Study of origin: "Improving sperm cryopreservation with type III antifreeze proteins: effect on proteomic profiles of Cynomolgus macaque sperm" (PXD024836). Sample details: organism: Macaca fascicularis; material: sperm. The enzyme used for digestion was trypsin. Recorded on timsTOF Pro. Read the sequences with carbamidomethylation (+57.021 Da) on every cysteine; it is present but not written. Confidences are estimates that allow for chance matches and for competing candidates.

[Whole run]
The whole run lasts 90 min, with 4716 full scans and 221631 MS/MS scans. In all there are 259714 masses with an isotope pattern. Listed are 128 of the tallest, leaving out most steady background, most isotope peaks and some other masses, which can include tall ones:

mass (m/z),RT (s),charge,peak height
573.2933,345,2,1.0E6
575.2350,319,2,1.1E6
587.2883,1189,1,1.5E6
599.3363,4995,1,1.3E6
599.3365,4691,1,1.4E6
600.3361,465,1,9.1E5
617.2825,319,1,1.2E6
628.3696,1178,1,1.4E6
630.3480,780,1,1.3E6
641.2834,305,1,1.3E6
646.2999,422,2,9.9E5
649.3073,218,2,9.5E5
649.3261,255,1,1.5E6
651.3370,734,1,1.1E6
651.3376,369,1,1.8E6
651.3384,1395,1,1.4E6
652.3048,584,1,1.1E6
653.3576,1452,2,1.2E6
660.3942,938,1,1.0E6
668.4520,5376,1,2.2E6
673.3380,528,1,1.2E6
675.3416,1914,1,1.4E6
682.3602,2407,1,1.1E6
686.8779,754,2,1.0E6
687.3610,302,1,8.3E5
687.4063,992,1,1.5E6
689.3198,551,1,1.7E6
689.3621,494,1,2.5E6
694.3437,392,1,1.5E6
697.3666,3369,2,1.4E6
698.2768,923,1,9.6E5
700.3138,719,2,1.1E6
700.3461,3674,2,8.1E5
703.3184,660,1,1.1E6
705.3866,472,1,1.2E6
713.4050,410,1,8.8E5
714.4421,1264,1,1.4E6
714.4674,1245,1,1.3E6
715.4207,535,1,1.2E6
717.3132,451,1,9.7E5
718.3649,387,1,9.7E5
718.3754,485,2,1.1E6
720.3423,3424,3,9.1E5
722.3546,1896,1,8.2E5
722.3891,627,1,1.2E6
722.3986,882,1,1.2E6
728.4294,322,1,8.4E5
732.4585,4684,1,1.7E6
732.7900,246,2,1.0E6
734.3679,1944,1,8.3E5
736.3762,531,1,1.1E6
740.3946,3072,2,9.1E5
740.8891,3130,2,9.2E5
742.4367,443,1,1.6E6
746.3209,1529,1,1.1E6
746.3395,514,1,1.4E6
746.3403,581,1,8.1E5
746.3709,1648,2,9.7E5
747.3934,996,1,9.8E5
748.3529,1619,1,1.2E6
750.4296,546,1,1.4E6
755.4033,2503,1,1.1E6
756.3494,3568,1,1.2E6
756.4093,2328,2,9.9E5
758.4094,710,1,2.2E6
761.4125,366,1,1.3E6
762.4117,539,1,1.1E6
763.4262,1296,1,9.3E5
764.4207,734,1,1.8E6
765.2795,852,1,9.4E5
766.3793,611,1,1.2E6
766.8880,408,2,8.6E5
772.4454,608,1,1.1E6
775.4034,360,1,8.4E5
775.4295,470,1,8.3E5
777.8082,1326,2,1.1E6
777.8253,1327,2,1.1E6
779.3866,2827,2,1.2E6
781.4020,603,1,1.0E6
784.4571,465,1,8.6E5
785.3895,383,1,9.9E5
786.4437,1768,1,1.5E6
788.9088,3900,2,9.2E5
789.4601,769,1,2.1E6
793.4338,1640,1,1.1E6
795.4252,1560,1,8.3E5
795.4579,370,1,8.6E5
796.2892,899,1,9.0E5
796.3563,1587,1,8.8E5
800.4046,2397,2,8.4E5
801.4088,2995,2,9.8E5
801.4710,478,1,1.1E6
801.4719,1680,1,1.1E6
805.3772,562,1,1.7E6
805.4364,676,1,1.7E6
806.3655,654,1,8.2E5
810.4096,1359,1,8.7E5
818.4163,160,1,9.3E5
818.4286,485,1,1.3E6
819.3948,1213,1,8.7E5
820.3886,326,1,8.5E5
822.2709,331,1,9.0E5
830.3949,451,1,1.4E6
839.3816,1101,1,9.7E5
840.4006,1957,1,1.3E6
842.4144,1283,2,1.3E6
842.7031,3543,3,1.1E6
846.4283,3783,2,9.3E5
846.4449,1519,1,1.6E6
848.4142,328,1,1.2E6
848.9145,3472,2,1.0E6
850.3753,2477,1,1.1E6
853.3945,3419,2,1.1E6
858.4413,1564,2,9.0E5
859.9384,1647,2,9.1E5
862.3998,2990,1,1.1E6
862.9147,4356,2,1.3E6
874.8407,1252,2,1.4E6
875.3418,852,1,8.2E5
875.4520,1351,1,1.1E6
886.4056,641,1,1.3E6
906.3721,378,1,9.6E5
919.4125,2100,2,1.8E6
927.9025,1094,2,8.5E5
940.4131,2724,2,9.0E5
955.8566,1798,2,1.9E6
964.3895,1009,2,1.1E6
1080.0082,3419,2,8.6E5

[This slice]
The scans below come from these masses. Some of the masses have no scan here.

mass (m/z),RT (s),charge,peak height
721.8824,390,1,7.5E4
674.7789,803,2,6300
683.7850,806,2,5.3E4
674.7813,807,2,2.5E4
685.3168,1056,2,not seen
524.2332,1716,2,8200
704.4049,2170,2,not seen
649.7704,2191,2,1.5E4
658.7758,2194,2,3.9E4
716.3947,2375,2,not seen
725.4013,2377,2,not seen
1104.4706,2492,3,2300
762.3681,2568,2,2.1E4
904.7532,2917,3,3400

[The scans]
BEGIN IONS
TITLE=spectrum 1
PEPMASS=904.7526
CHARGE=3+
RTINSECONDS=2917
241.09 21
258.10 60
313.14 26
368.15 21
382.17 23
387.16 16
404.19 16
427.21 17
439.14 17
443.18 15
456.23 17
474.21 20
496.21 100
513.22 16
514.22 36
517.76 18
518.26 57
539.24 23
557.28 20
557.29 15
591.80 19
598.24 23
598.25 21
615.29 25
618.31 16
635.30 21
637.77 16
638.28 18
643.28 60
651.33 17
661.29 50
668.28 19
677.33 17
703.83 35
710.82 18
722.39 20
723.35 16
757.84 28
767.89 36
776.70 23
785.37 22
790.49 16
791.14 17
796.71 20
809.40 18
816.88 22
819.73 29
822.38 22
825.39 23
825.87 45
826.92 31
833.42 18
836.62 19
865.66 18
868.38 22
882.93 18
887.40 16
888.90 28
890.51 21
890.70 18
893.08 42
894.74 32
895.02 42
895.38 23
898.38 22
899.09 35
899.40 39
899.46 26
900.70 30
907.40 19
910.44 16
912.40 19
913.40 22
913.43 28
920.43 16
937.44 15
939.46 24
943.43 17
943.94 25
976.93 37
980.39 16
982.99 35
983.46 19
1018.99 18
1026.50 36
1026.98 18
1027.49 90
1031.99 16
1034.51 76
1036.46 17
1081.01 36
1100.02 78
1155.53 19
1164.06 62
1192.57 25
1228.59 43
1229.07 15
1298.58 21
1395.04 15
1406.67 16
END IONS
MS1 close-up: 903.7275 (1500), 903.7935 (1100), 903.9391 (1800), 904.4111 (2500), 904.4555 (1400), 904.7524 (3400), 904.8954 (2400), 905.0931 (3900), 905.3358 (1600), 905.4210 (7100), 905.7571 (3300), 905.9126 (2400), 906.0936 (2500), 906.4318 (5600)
Proposed peptide: Q(+0.98)QQQFSSLDDKPQFPGASAEFIDK
Confidence: very likely, 95%
Fragment assignments: 651.33 = y5, 722.39 = y6, 809.40 = y7, 1034.51 = y10, 517.76 = y10^2, 1406.67 = y13, 767.89 = y14^2, 825.39 = y15^2, 882.93 = y16^2, 939.46 = y17^2, 982.99 = y18^2, 1026.50 = y19^2, 1100.02 = y20^2, 1164.06 = y21^2, 258.10 = b2, 514.22 = b4, 661.29 = b5, 920.43 = y9-NH3, 816.88 = y15-NH3^2, 1155.53 = y21-NH3^2, 368.15 = b3-H2O, 496.21 = b4-H2O, 643.28 = b5-H2O, 757.84 = b13-NH3^2, 943.43 = b17-H2O^2, 943.94 = b17-NH3^2, 899.09 = precursor-NH3^3, 404.19 = internal-QQF, 513.22 = internal-PGASAE

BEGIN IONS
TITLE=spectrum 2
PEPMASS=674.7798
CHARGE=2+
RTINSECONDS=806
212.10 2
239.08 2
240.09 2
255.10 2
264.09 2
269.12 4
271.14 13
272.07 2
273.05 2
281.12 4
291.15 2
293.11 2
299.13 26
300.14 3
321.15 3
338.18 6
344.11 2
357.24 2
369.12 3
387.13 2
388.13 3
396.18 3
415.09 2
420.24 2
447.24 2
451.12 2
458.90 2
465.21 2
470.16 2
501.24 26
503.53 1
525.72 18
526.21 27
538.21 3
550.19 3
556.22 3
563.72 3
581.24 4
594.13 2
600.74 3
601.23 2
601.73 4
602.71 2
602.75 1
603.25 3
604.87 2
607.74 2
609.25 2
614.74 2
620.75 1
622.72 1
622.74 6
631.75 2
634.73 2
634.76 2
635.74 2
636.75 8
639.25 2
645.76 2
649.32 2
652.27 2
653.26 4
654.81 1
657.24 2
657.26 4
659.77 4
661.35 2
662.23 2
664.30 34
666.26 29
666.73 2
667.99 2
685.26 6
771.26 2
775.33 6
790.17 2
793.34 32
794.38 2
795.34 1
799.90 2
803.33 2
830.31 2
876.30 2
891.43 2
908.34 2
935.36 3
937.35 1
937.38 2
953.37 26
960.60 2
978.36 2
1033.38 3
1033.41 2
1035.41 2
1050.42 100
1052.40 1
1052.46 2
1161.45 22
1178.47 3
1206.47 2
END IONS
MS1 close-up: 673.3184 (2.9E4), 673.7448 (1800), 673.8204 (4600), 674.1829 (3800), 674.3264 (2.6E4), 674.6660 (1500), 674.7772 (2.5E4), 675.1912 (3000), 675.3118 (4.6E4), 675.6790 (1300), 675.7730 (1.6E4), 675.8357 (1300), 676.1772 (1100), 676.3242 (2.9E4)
Proposed peptide: ST(-18.01)QPCEYYYR
Confidence: toss-up, 50%
Runners-up: S(-18.01)TQPCEYYYR (toss-up, 40%)
The fragments leave the site open.
Fragment assignments, taking the likeliest candidate: 338.18 = y2, 501.24 = y3, 664.30 = y4, 793.34 = y5, 953.37 = y6, 1050.42 = y7, 525.72 = y7^2, 1178.47 = y8, 299.13 = b3, 396.18 = b4, 556.22 = b5, 685.26 = b6, 321.15 = y2-NH3, 775.33 = y5-H2O, 935.36 = y6-H2O, 1033.41 = y7-NH3, 1161.45 = y8-NH3, 622.74 = y9-NH3^2, 281.12 = b3-H2O, 538.21 = b5-H2O, 830.31 = b7-H2O, 271.14 = a3, 657.26 = a6, 666.26 = precursor-NH3^2, 212.10 = internal-T(-18.01)Q, 293.11 = internal-EY, 369.12 = internal-PCE-H2O, 387.13 = internal-PCE, 550.19 = internal-PCEY

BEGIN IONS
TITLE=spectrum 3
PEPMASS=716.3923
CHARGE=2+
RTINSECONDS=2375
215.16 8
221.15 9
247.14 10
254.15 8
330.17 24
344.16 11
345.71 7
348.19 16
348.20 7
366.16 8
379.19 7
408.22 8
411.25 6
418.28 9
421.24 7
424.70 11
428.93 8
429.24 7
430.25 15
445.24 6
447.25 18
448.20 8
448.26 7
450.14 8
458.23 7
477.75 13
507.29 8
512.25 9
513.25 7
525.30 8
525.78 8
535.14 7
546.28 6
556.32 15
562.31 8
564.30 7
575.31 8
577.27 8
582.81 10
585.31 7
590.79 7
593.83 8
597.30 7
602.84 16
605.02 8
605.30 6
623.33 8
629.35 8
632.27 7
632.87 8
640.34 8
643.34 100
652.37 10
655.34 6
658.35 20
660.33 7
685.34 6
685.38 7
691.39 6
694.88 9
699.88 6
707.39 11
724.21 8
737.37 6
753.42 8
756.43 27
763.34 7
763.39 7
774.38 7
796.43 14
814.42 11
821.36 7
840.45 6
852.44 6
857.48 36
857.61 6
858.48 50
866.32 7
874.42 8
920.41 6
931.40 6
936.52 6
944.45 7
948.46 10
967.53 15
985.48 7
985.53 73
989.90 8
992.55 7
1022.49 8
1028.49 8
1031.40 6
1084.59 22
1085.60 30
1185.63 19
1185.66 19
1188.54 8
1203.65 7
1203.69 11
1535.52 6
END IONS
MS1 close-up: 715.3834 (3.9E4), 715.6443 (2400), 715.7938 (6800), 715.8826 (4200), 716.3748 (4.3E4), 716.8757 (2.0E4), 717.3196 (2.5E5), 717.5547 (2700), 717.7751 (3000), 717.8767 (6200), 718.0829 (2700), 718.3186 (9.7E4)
Proposed peptide: FVTVQTISGT(-18.01)GALR
Confidence: likely, 80%
Fragment assignments: 556.32 = y6, 643.34 = y7, 756.43 = y8, 857.48 = y9, 429.24 = y9^2, 985.53 = y10, 1084.59 = y11, 1185.66 = y12, 247.14 = b2, 348.20 = b3, 447.25 = b4, 575.31 = b5, 840.45 = y9-NH3, 967.53 = y10-H2O, 330.17 = b3-H2O, 658.35 = b6-H2O, 858.48 = b8-H2O, 707.39 = precursor-H2O^2

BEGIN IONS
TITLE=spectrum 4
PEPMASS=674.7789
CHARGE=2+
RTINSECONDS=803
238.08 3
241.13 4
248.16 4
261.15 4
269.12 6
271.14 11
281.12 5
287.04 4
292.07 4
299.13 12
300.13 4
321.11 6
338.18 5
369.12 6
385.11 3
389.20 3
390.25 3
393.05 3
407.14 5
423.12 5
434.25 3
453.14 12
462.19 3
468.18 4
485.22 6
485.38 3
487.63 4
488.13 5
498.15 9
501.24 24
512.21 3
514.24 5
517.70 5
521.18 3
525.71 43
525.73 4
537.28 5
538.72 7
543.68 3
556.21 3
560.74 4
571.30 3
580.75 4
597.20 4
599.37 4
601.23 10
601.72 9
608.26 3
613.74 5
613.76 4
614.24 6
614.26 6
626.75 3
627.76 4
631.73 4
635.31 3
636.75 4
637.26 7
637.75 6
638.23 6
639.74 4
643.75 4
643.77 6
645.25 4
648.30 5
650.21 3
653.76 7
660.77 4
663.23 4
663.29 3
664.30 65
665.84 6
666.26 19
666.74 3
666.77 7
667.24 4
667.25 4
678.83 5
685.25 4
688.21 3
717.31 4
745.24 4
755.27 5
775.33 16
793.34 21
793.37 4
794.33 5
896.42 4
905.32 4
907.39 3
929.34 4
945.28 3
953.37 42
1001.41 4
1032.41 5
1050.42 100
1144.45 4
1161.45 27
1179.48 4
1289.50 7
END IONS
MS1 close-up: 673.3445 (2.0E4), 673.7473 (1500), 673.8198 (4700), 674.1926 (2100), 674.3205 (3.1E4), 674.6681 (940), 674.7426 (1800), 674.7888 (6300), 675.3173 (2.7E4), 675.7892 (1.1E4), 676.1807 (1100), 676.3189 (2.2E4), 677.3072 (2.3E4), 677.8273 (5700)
Proposed peptide: ST(-18.01)QPCEYYYR
Confidence: toss-up, 50%
Runners-up: S(-18.01)TQPCEYYYR (toss-up, 40%)
The fragments leave the site open.
Fragment assignments, taking the likeliest candidate: 338.18 = y2, 501.24 = y3, 664.30 = y4, 793.34 = y5, 953.37 = y6, 1050.42 = y7, 525.71 = y7^2, 299.13 = b3, 556.21 = b5, 685.25 = b6, 775.33 = y5-H2O, 468.18 = y6-H2O^2, 1032.41 = y7-H2O, 1161.45 = y8-NH3, 281.12 = b3-H2O, 667.24 = b6-H2O, 271.14 = a3, 666.26 = precursor-NH3^2, 453.14 = internal-CEY

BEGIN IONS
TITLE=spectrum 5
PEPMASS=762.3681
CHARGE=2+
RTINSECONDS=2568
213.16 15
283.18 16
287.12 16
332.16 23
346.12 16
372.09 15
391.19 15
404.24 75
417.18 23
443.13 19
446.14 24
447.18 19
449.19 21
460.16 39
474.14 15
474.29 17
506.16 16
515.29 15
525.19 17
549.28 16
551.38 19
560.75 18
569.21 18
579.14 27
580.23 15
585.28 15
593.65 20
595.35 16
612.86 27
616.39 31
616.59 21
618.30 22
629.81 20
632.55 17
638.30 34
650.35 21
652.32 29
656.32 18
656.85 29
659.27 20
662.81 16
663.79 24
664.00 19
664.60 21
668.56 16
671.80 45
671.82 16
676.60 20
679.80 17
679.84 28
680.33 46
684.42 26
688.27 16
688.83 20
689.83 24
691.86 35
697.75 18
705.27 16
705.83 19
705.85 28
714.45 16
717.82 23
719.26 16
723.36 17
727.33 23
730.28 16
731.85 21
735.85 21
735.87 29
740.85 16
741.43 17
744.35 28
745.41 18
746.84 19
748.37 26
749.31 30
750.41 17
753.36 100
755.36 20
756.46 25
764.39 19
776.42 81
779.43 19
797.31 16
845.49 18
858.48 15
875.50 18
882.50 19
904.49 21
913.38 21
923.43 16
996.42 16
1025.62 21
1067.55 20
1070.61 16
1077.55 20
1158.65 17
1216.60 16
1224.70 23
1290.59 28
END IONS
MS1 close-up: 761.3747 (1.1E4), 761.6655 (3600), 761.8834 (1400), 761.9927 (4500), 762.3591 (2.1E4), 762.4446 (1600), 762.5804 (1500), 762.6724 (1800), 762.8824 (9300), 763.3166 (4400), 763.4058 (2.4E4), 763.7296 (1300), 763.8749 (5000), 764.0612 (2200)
Proposed peptide: FTTD(-18.01)DSVCVLGISK
Confidence: long shot, 15%
Runners-up: FTT(-18.01)DDSVCVLGISK (long shot, 15%); FT(-18.01)TDDSVCVLGISK (long shot, 10%)
The fragments leave the site open.
Fragment assignments, taking the likeliest candidate: 404.24 = y4, 616.39 = y6, 776.42 = y7, 875.50 = y8, 1077.55 = y10, 638.30 = y12^2, 688.83 = y13^2, 447.18 = b4, 1290.59 = b12, 858.48 = y8-NH3, 629.81 = y12-NH3^2, 679.84 = y13-H2O^2, 680.33 = y13-NH3^2, 332.16 = b3-H2O, 730.28 = b7-H2O, 753.36 = precursor-H2O^2

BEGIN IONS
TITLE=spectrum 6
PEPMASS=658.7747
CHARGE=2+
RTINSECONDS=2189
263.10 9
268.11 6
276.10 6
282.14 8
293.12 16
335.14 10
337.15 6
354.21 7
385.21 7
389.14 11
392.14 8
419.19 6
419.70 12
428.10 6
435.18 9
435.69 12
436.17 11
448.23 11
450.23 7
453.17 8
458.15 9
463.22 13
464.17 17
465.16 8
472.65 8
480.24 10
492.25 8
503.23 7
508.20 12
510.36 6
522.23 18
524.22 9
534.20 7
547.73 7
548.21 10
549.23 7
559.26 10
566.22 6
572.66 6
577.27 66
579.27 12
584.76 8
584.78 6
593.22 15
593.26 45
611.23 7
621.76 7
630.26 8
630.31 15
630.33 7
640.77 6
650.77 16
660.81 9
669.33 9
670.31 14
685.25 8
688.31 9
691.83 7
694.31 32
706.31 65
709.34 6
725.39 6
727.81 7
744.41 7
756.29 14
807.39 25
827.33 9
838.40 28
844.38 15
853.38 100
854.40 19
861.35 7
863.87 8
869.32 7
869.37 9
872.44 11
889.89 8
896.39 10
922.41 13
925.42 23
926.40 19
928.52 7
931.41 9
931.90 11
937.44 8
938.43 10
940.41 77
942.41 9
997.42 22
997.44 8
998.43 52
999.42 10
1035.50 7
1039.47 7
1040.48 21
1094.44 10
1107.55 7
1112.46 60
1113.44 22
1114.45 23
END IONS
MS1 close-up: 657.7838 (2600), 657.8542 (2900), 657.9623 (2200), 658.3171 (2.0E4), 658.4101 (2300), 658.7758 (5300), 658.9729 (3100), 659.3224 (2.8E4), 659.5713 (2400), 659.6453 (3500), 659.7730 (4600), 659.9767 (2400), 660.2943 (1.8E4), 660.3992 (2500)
Proposed peptide: GFDGSFEELCR
Confidence: near certain, 99%
Fragment assignments: 335.14 = y2, 448.23 = y3, 577.27 = y4, 706.31 = y5, 853.38 = y6, 940.41 = y7, 997.44 = y8, 1112.46 = y9, 630.26 = y10^2, 464.17 = b5, 611.23 = b6, 869.32 = b8, 559.26 = y4-H2O, 688.31 = y5-H2O, 1094.44 = y9-H2O, 548.21 = y9-NH3^2, 593.22 = b6-H2O, 436.17 = a5
Probable second peptide in the scan: IASEMAHEAVELTAAEM(+15.99)R/3 at m/z 658.97, with 522.23 = y4, 593.26 = y5, 694.31 = y6, 807.39 = y7, 869.37 = b8, 1035.50 = y9, 1039.47 = b10

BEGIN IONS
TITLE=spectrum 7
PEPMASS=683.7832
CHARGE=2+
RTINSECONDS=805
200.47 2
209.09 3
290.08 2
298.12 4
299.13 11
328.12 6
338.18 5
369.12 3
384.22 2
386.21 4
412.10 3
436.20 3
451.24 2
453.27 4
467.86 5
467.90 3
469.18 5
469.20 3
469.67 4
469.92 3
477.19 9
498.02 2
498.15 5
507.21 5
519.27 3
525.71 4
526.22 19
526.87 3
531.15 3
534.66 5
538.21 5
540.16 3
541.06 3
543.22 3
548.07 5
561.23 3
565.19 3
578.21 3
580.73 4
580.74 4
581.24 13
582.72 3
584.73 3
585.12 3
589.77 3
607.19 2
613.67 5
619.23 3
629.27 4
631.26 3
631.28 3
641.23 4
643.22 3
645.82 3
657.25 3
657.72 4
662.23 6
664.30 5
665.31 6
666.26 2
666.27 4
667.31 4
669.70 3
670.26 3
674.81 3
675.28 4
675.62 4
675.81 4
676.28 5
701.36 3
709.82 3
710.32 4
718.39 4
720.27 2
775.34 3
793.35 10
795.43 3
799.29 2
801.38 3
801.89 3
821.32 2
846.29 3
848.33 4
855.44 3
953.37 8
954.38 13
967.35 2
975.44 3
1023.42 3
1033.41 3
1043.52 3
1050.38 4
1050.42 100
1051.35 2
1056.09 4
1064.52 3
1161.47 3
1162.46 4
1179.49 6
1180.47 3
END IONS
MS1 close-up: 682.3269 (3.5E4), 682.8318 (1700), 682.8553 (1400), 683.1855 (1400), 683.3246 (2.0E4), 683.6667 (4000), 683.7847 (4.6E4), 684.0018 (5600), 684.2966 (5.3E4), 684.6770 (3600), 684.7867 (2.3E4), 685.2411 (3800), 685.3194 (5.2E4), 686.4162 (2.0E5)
Proposed peptide: STQPCEYYYR
Confidence: near certain, 99%
Fragment assignments: 338.18 = y2, 664.30 = y4, 793.35 = y5, 953.37 = y6, 477.19 = y6^2, 1050.42 = y7, 525.71 = y7^2, 775.34 = y5-H2O, 1033.41 = y7-NH3, 1161.47 = y8-NH3, 580.74 = y8-H2O^2, 581.24 = y8-NH3^2, 631.28 = y9-H2O^2, 299.13 = b3-H2O, 848.33 = b7-H2O, 675.28 = precursor-NH3^2, 619.23 = internal-EYYY, 1162.46 = y8-NH3 13C

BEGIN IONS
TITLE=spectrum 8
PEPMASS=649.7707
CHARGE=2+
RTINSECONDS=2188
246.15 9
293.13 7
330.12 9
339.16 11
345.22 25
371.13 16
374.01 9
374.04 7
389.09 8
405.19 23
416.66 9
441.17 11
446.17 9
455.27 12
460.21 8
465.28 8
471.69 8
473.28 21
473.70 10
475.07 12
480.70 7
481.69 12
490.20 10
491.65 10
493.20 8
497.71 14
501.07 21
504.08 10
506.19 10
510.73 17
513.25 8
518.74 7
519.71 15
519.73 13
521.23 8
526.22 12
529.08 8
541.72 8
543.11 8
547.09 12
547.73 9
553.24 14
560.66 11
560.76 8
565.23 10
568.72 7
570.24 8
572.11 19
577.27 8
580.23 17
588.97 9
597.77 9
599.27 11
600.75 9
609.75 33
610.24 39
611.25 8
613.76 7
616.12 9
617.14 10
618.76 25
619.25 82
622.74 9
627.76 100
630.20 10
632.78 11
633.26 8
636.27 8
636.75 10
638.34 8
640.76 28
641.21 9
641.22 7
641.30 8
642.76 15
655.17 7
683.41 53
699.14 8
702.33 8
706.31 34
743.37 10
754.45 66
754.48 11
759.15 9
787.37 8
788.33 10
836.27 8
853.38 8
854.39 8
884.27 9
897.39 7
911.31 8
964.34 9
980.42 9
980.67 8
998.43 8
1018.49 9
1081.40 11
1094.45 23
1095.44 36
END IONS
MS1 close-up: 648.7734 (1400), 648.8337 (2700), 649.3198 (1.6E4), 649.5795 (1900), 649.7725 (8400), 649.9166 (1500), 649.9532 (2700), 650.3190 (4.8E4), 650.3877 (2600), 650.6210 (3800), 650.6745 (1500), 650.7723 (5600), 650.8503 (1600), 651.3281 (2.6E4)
Proposed peptide: GFDGS(-18.01)FEELCR
Confidence: long shot, 20%
Runners-up: GFD(-18.01)GSFEELCR (long shot, 20%)
The fragments leave the site open.
Fragment assignments, taking the likeliest candidate: 577.27 = y4, 706.31 = y5, 853.38 = y6, 1094.45 = y9, 547.73 = y9^2, 446.17 = b5, 640.76 = precursor-H2O^2, 854.39 = y6 13C

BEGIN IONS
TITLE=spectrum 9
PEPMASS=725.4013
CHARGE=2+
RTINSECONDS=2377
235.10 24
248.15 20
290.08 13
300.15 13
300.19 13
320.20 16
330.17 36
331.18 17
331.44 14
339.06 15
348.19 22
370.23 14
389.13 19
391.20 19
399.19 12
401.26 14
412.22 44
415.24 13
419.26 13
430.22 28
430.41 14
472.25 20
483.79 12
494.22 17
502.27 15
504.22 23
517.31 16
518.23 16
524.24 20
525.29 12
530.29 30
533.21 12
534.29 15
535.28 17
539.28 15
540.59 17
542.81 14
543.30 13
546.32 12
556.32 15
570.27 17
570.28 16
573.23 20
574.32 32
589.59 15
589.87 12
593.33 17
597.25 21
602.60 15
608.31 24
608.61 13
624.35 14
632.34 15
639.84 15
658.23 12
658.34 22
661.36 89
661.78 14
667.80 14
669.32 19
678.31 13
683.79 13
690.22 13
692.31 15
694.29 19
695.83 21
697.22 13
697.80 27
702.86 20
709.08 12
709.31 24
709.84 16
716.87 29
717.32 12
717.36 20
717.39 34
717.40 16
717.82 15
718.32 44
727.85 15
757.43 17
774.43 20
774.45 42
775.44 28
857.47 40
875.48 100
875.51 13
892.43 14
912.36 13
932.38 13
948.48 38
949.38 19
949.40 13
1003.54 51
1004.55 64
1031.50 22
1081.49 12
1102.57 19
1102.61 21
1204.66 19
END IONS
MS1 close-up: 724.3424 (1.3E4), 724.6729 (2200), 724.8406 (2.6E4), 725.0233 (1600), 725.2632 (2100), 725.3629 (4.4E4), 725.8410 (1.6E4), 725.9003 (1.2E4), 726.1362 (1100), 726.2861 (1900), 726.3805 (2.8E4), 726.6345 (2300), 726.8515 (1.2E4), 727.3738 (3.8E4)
Proposed peptide: FVTVQTISGTGALR
Confidence: near certain, 99%
Fragment assignments: 517.31 = y5, 574.32 = y6, 661.36 = y7, 331.18 = y7^2, 774.45 = y8, 875.51 = y9, 1003.54 = y10, 502.27 = y10^2, 1102.61 = y11, 348.19 = b3, 556.32 = y6-H2O, 757.43 = y8-NH3, 857.47 = y9-H2O, 542.81 = y11-H2O^2, 543.30 = y11-NH3^2, 593.33 = y12-H2O^2, 330.17 = b3-H2O, 658.34 = b6-H2O, 320.20 = a3, 300.19 = internal-VTV, 1004.55 = y10 13C

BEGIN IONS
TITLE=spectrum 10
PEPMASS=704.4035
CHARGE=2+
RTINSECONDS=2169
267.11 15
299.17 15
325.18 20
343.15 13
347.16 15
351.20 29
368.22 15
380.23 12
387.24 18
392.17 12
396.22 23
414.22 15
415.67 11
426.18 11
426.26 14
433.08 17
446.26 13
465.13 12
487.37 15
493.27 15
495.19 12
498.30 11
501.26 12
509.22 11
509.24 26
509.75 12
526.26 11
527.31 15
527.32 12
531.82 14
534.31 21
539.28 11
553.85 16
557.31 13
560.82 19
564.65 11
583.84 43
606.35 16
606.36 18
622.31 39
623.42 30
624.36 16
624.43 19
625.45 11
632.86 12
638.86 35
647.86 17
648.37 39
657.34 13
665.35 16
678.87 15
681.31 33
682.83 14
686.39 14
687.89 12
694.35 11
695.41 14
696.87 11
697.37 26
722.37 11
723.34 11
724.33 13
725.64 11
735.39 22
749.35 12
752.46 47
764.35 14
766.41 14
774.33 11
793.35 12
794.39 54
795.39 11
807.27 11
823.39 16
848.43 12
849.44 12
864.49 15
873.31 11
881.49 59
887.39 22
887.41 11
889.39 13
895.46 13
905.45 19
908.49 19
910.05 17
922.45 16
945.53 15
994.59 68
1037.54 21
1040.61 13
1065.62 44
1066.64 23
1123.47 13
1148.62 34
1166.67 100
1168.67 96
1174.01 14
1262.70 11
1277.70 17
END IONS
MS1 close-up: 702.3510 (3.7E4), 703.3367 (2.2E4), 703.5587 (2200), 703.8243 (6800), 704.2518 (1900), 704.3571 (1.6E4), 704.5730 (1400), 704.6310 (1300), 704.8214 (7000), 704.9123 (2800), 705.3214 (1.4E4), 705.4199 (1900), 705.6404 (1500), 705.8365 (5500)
Proposed peptide: LQTALEEHLILK
Confidence: near certain, 99%
Fragment assignments: 623.42 = y5, 752.46 = y6, 881.49 = y7, 994.59 = y8, 1065.62 = y9, 1166.67 = y10, 583.84 = y10^2, 647.86 = y11^2, 527.32 = b5, 922.45 = b8, 1148.62 = b10, 368.22 = y6-NH3^2, 1277.70 = y11-NH3, 638.86 = y11-H2O^2, 325.18 = b3-H2O, 396.22 = b4-H2O, 509.75 = b9-NH3^2, 695.41 = precursor-H2O^2, 493.27 = internal-EHLI

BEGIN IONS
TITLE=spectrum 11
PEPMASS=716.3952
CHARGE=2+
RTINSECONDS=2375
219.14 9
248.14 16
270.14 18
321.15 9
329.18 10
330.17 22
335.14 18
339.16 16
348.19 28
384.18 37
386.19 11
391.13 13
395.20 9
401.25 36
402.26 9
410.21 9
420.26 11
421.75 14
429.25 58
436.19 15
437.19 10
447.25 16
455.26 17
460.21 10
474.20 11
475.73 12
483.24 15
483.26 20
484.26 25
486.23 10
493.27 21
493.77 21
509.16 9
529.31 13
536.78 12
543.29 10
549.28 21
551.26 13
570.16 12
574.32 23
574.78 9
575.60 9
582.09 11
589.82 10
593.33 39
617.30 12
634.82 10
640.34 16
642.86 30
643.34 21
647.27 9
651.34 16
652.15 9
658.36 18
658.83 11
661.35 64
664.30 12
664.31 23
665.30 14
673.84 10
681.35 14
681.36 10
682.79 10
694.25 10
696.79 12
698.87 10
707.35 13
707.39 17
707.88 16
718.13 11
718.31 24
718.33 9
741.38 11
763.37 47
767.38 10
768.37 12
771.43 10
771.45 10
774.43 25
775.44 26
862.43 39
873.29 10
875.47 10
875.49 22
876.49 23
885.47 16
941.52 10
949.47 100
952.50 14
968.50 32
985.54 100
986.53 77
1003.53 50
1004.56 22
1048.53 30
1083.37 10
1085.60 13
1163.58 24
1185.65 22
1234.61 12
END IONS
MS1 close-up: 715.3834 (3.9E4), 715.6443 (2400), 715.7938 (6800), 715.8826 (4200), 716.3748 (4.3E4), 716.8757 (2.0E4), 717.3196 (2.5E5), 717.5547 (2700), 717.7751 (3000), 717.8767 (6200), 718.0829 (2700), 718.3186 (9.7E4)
Proposed peptide: none found

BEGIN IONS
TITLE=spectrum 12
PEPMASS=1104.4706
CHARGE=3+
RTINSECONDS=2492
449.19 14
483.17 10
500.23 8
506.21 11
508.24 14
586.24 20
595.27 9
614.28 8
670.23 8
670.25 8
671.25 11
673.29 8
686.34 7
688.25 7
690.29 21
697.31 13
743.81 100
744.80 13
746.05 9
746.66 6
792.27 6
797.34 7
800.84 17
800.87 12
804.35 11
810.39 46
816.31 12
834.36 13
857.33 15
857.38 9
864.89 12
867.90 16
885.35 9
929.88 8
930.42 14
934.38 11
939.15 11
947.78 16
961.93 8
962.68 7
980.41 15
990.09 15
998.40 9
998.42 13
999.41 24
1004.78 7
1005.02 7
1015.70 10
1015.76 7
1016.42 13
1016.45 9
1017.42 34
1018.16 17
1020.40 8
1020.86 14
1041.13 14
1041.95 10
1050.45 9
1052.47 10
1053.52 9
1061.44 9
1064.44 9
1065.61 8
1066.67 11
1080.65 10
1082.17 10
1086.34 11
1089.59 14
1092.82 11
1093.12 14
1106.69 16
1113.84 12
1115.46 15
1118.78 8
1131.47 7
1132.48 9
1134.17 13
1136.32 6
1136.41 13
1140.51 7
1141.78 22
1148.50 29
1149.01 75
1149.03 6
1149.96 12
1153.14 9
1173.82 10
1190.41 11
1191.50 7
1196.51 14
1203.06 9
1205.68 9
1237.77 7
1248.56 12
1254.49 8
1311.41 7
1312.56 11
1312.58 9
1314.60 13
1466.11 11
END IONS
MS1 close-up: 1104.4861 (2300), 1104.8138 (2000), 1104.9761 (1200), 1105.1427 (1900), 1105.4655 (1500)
Proposed peptide: DIDPSCQSLPVDEQQIPAEQQENPSGNCR
Confidence: very likely, 90%
Fragment assignments: 449.19 = y3, 506.21 = y4, 690.29 = y6, 804.35 = y7, 1061.44 = y9, 743.81 = y13^2, 1050.45 = y18^2, 1148.50 = y20^2, 1248.56 = y22^2, 1312.58 = y23^2, 688.25 = b6, 816.31 = b7, 1016.45 = b9, 586.24 = y10-H2O^2, 1041.95 = y18-NH3^2, 1196.51 = y21-NH3^2, 670.25 = b6-H2O, 885.35 = b8-H2O, 998.42 = b9-H2O, 999.41 = b9-NH3, 673.29 = internal-PSCQSL, 697.31 = internal-PVDEQQ, 1149.01 = y20^2 13C

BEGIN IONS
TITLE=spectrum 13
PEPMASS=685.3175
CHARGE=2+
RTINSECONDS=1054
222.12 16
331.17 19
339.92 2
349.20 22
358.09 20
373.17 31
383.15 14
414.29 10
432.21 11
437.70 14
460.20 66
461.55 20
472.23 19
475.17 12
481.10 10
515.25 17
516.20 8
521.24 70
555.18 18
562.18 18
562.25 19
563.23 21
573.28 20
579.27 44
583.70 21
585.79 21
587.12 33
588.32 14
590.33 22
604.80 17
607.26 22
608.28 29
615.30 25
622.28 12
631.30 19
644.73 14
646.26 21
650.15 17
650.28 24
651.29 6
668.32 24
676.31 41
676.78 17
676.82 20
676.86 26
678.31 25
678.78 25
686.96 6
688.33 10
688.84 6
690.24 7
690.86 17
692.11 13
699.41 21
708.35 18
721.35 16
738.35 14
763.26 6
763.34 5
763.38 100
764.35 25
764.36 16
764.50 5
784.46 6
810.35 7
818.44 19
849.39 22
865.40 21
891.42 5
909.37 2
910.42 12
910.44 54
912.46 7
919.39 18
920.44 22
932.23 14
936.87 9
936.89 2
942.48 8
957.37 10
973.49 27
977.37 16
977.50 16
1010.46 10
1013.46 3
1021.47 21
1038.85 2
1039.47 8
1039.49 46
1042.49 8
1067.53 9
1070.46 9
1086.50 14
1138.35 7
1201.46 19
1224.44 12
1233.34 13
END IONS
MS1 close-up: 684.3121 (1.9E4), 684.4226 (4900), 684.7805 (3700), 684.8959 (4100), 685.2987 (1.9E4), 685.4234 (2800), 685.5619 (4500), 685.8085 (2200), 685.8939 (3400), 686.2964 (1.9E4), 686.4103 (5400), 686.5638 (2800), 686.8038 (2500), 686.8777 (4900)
Proposed peptide: SDKEFLESMQR
Confidence: near certain, 99%
Fragment assignments: 521.24 = y4, 650.28 = y5, 763.38 = y6, 910.44 = y7, 1039.49 = y8, 331.17 = b3, 460.20 = b4, 607.26 = b5, 849.39 = b7, 1021.47 = y8-H2O, 919.39 = b8-NH3, 676.31 = precursor-H2O^2, 676.82 = precursor-NH3^2, 373.17 = internal-DKE

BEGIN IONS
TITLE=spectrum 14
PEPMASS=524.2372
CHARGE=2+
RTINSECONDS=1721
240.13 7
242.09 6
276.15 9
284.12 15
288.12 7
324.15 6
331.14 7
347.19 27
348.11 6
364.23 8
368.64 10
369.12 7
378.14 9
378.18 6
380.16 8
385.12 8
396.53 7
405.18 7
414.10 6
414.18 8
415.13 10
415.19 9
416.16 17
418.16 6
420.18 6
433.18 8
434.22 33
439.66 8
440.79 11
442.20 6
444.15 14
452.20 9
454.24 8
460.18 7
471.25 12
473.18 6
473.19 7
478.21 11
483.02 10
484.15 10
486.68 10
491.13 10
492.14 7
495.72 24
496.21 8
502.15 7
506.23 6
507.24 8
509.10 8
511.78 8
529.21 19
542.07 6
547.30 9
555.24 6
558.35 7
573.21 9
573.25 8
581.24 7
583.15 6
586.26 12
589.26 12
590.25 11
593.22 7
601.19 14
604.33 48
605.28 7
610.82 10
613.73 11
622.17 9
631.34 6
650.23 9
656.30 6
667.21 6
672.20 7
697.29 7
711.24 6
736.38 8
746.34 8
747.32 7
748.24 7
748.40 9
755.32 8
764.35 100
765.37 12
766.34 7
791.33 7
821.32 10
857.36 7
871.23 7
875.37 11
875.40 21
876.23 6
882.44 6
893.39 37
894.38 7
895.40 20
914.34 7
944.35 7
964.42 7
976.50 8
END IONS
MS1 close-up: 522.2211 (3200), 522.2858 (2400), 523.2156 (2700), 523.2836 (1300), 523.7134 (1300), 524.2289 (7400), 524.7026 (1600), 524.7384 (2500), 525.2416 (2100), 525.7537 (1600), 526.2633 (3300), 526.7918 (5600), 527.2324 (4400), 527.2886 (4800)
Proposed peptide: GPECGLSAEK
Confidence: near certain, 99%
Fragment assignments: 276.15 = y2, 347.19 = y3, 434.22 = y4, 547.30 = y5, 604.33 = y6, 764.35 = y7, 893.39 = y8, 495.72 = y9^2, 284.12 = b3, 444.15 = b4, 746.34 = y7-H2O, 747.32 = y7-NH3, 875.40 = y8-H2O, 288.12 = internal-SAE

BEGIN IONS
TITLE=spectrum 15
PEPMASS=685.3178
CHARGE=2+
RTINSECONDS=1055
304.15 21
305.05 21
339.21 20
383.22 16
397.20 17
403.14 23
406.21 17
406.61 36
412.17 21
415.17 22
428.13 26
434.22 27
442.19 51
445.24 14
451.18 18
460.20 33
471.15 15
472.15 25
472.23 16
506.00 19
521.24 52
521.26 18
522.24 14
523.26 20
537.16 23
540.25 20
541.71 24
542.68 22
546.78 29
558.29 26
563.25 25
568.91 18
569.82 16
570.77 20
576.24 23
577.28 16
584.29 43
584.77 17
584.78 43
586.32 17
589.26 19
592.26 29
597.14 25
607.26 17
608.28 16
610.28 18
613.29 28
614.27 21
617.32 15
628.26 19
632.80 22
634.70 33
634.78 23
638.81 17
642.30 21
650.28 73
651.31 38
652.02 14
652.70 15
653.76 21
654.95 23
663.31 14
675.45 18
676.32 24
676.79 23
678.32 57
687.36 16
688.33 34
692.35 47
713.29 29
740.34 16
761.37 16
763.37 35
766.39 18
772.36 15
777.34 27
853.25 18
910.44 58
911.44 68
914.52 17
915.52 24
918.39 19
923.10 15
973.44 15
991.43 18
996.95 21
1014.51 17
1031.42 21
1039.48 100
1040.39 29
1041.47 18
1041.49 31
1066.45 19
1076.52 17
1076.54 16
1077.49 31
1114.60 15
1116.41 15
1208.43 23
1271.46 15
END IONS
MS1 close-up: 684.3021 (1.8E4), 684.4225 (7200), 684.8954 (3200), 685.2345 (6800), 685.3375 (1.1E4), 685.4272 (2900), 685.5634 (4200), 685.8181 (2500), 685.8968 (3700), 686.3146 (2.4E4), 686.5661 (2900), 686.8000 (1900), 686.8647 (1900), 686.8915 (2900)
The same precursor as scan 13 and at about the same time. The peaks in common include scan 13's b4, b5, y4, y5, y6, y7 and y8.
Proposed peptide: SDKEFLESMQR
Confidence: near certain, 99%
Fragment assignments: 434.22 = y3, 521.24 = y4, 650.28 = y5, 763.37 = y6, 910.44 = y7, 1039.48 = y8, 584.29 = y9^2, 460.20 = b4, 607.26 = b5, 632.80 = y10-H2O^2, 442.19 = b4-H2O, 589.26 = b5-H2O, 676.32 = precursor-H2O^2

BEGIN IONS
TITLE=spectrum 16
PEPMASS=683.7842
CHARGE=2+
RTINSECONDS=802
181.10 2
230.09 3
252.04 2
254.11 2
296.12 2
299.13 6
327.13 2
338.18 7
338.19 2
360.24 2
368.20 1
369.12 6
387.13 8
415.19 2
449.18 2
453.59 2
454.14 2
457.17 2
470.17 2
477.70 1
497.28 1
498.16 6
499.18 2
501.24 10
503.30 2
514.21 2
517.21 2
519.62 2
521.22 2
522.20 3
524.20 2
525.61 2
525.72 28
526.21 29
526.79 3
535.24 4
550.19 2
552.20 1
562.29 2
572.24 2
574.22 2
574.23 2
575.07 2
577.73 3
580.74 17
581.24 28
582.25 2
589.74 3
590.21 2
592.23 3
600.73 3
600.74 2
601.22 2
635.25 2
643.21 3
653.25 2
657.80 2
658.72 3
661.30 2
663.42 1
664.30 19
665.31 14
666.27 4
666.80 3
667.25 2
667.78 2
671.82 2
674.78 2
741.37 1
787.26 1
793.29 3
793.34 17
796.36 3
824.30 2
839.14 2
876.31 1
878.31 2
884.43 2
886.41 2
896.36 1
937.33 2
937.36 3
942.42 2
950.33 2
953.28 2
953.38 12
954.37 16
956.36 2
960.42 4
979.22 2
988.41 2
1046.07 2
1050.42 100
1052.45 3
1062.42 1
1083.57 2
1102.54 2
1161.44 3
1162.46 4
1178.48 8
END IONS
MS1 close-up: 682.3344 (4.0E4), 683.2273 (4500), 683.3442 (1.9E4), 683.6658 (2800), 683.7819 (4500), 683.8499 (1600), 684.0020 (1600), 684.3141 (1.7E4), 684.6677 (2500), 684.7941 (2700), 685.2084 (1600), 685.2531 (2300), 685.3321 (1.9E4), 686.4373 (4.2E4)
Same precursor as scan 7 and at about the same time. Shared peaks include scan 7's y2, y4, y5, y6, y7 and y7^2.
Proposed peptide: STQPCEYYYR
Confidence: near certain, 99%
Fragment assignments: 338.18 = y2, 501.24 = y3, 664.30 = y4, 793.34 = y5, 953.38 = y6, 1050.42 = y7, 525.72 = y7^2, 1178.48 = y8, 589.74 = y8^2, 574.23 = b5, 517.21 = y7-NH3^2, 1161.44 = y8-NH3, 580.74 = y8-H2O^2, 581.24 = y8-NH3^2, 299.13 = b3-H2O, 674.78 = precursor-H2O^2, 327.13 = internal-YY, 369.12 = internal-PCE-H2O, 387.13 = internal-PCE, 550.19 = internal-PCEY, 876.31 = internal-PCEYYY, 526.21 = y7^2 13C

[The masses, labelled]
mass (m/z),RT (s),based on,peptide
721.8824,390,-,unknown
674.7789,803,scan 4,ST(-18.01)QPCEYYYR (site uncertain)
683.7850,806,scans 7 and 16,STQPCEYYYR
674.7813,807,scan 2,ST(-18.01)QPCEYYYR (site uncertain)
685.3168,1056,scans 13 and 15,SDKEFLESMQR
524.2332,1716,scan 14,GPECGLSAEK
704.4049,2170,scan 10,LQTALEEHLILK
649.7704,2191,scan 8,GFDGS(-18.01)FEELCR (only a guess)
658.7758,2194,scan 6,GFDGSFEELCR
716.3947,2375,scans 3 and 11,FVTVQTISGT(-18.01)GALR (uncertain)
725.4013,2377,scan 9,FVTVQTISGTGALR
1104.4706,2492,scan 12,DIDPSCQSLPVDEQQIPAEQQENPSGNCR
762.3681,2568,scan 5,FTTD(-18.01)DSVCVLGISK (only a guess)
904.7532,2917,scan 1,Q(+0.98)QQQFSSLDDKPQFPGASAEFIDK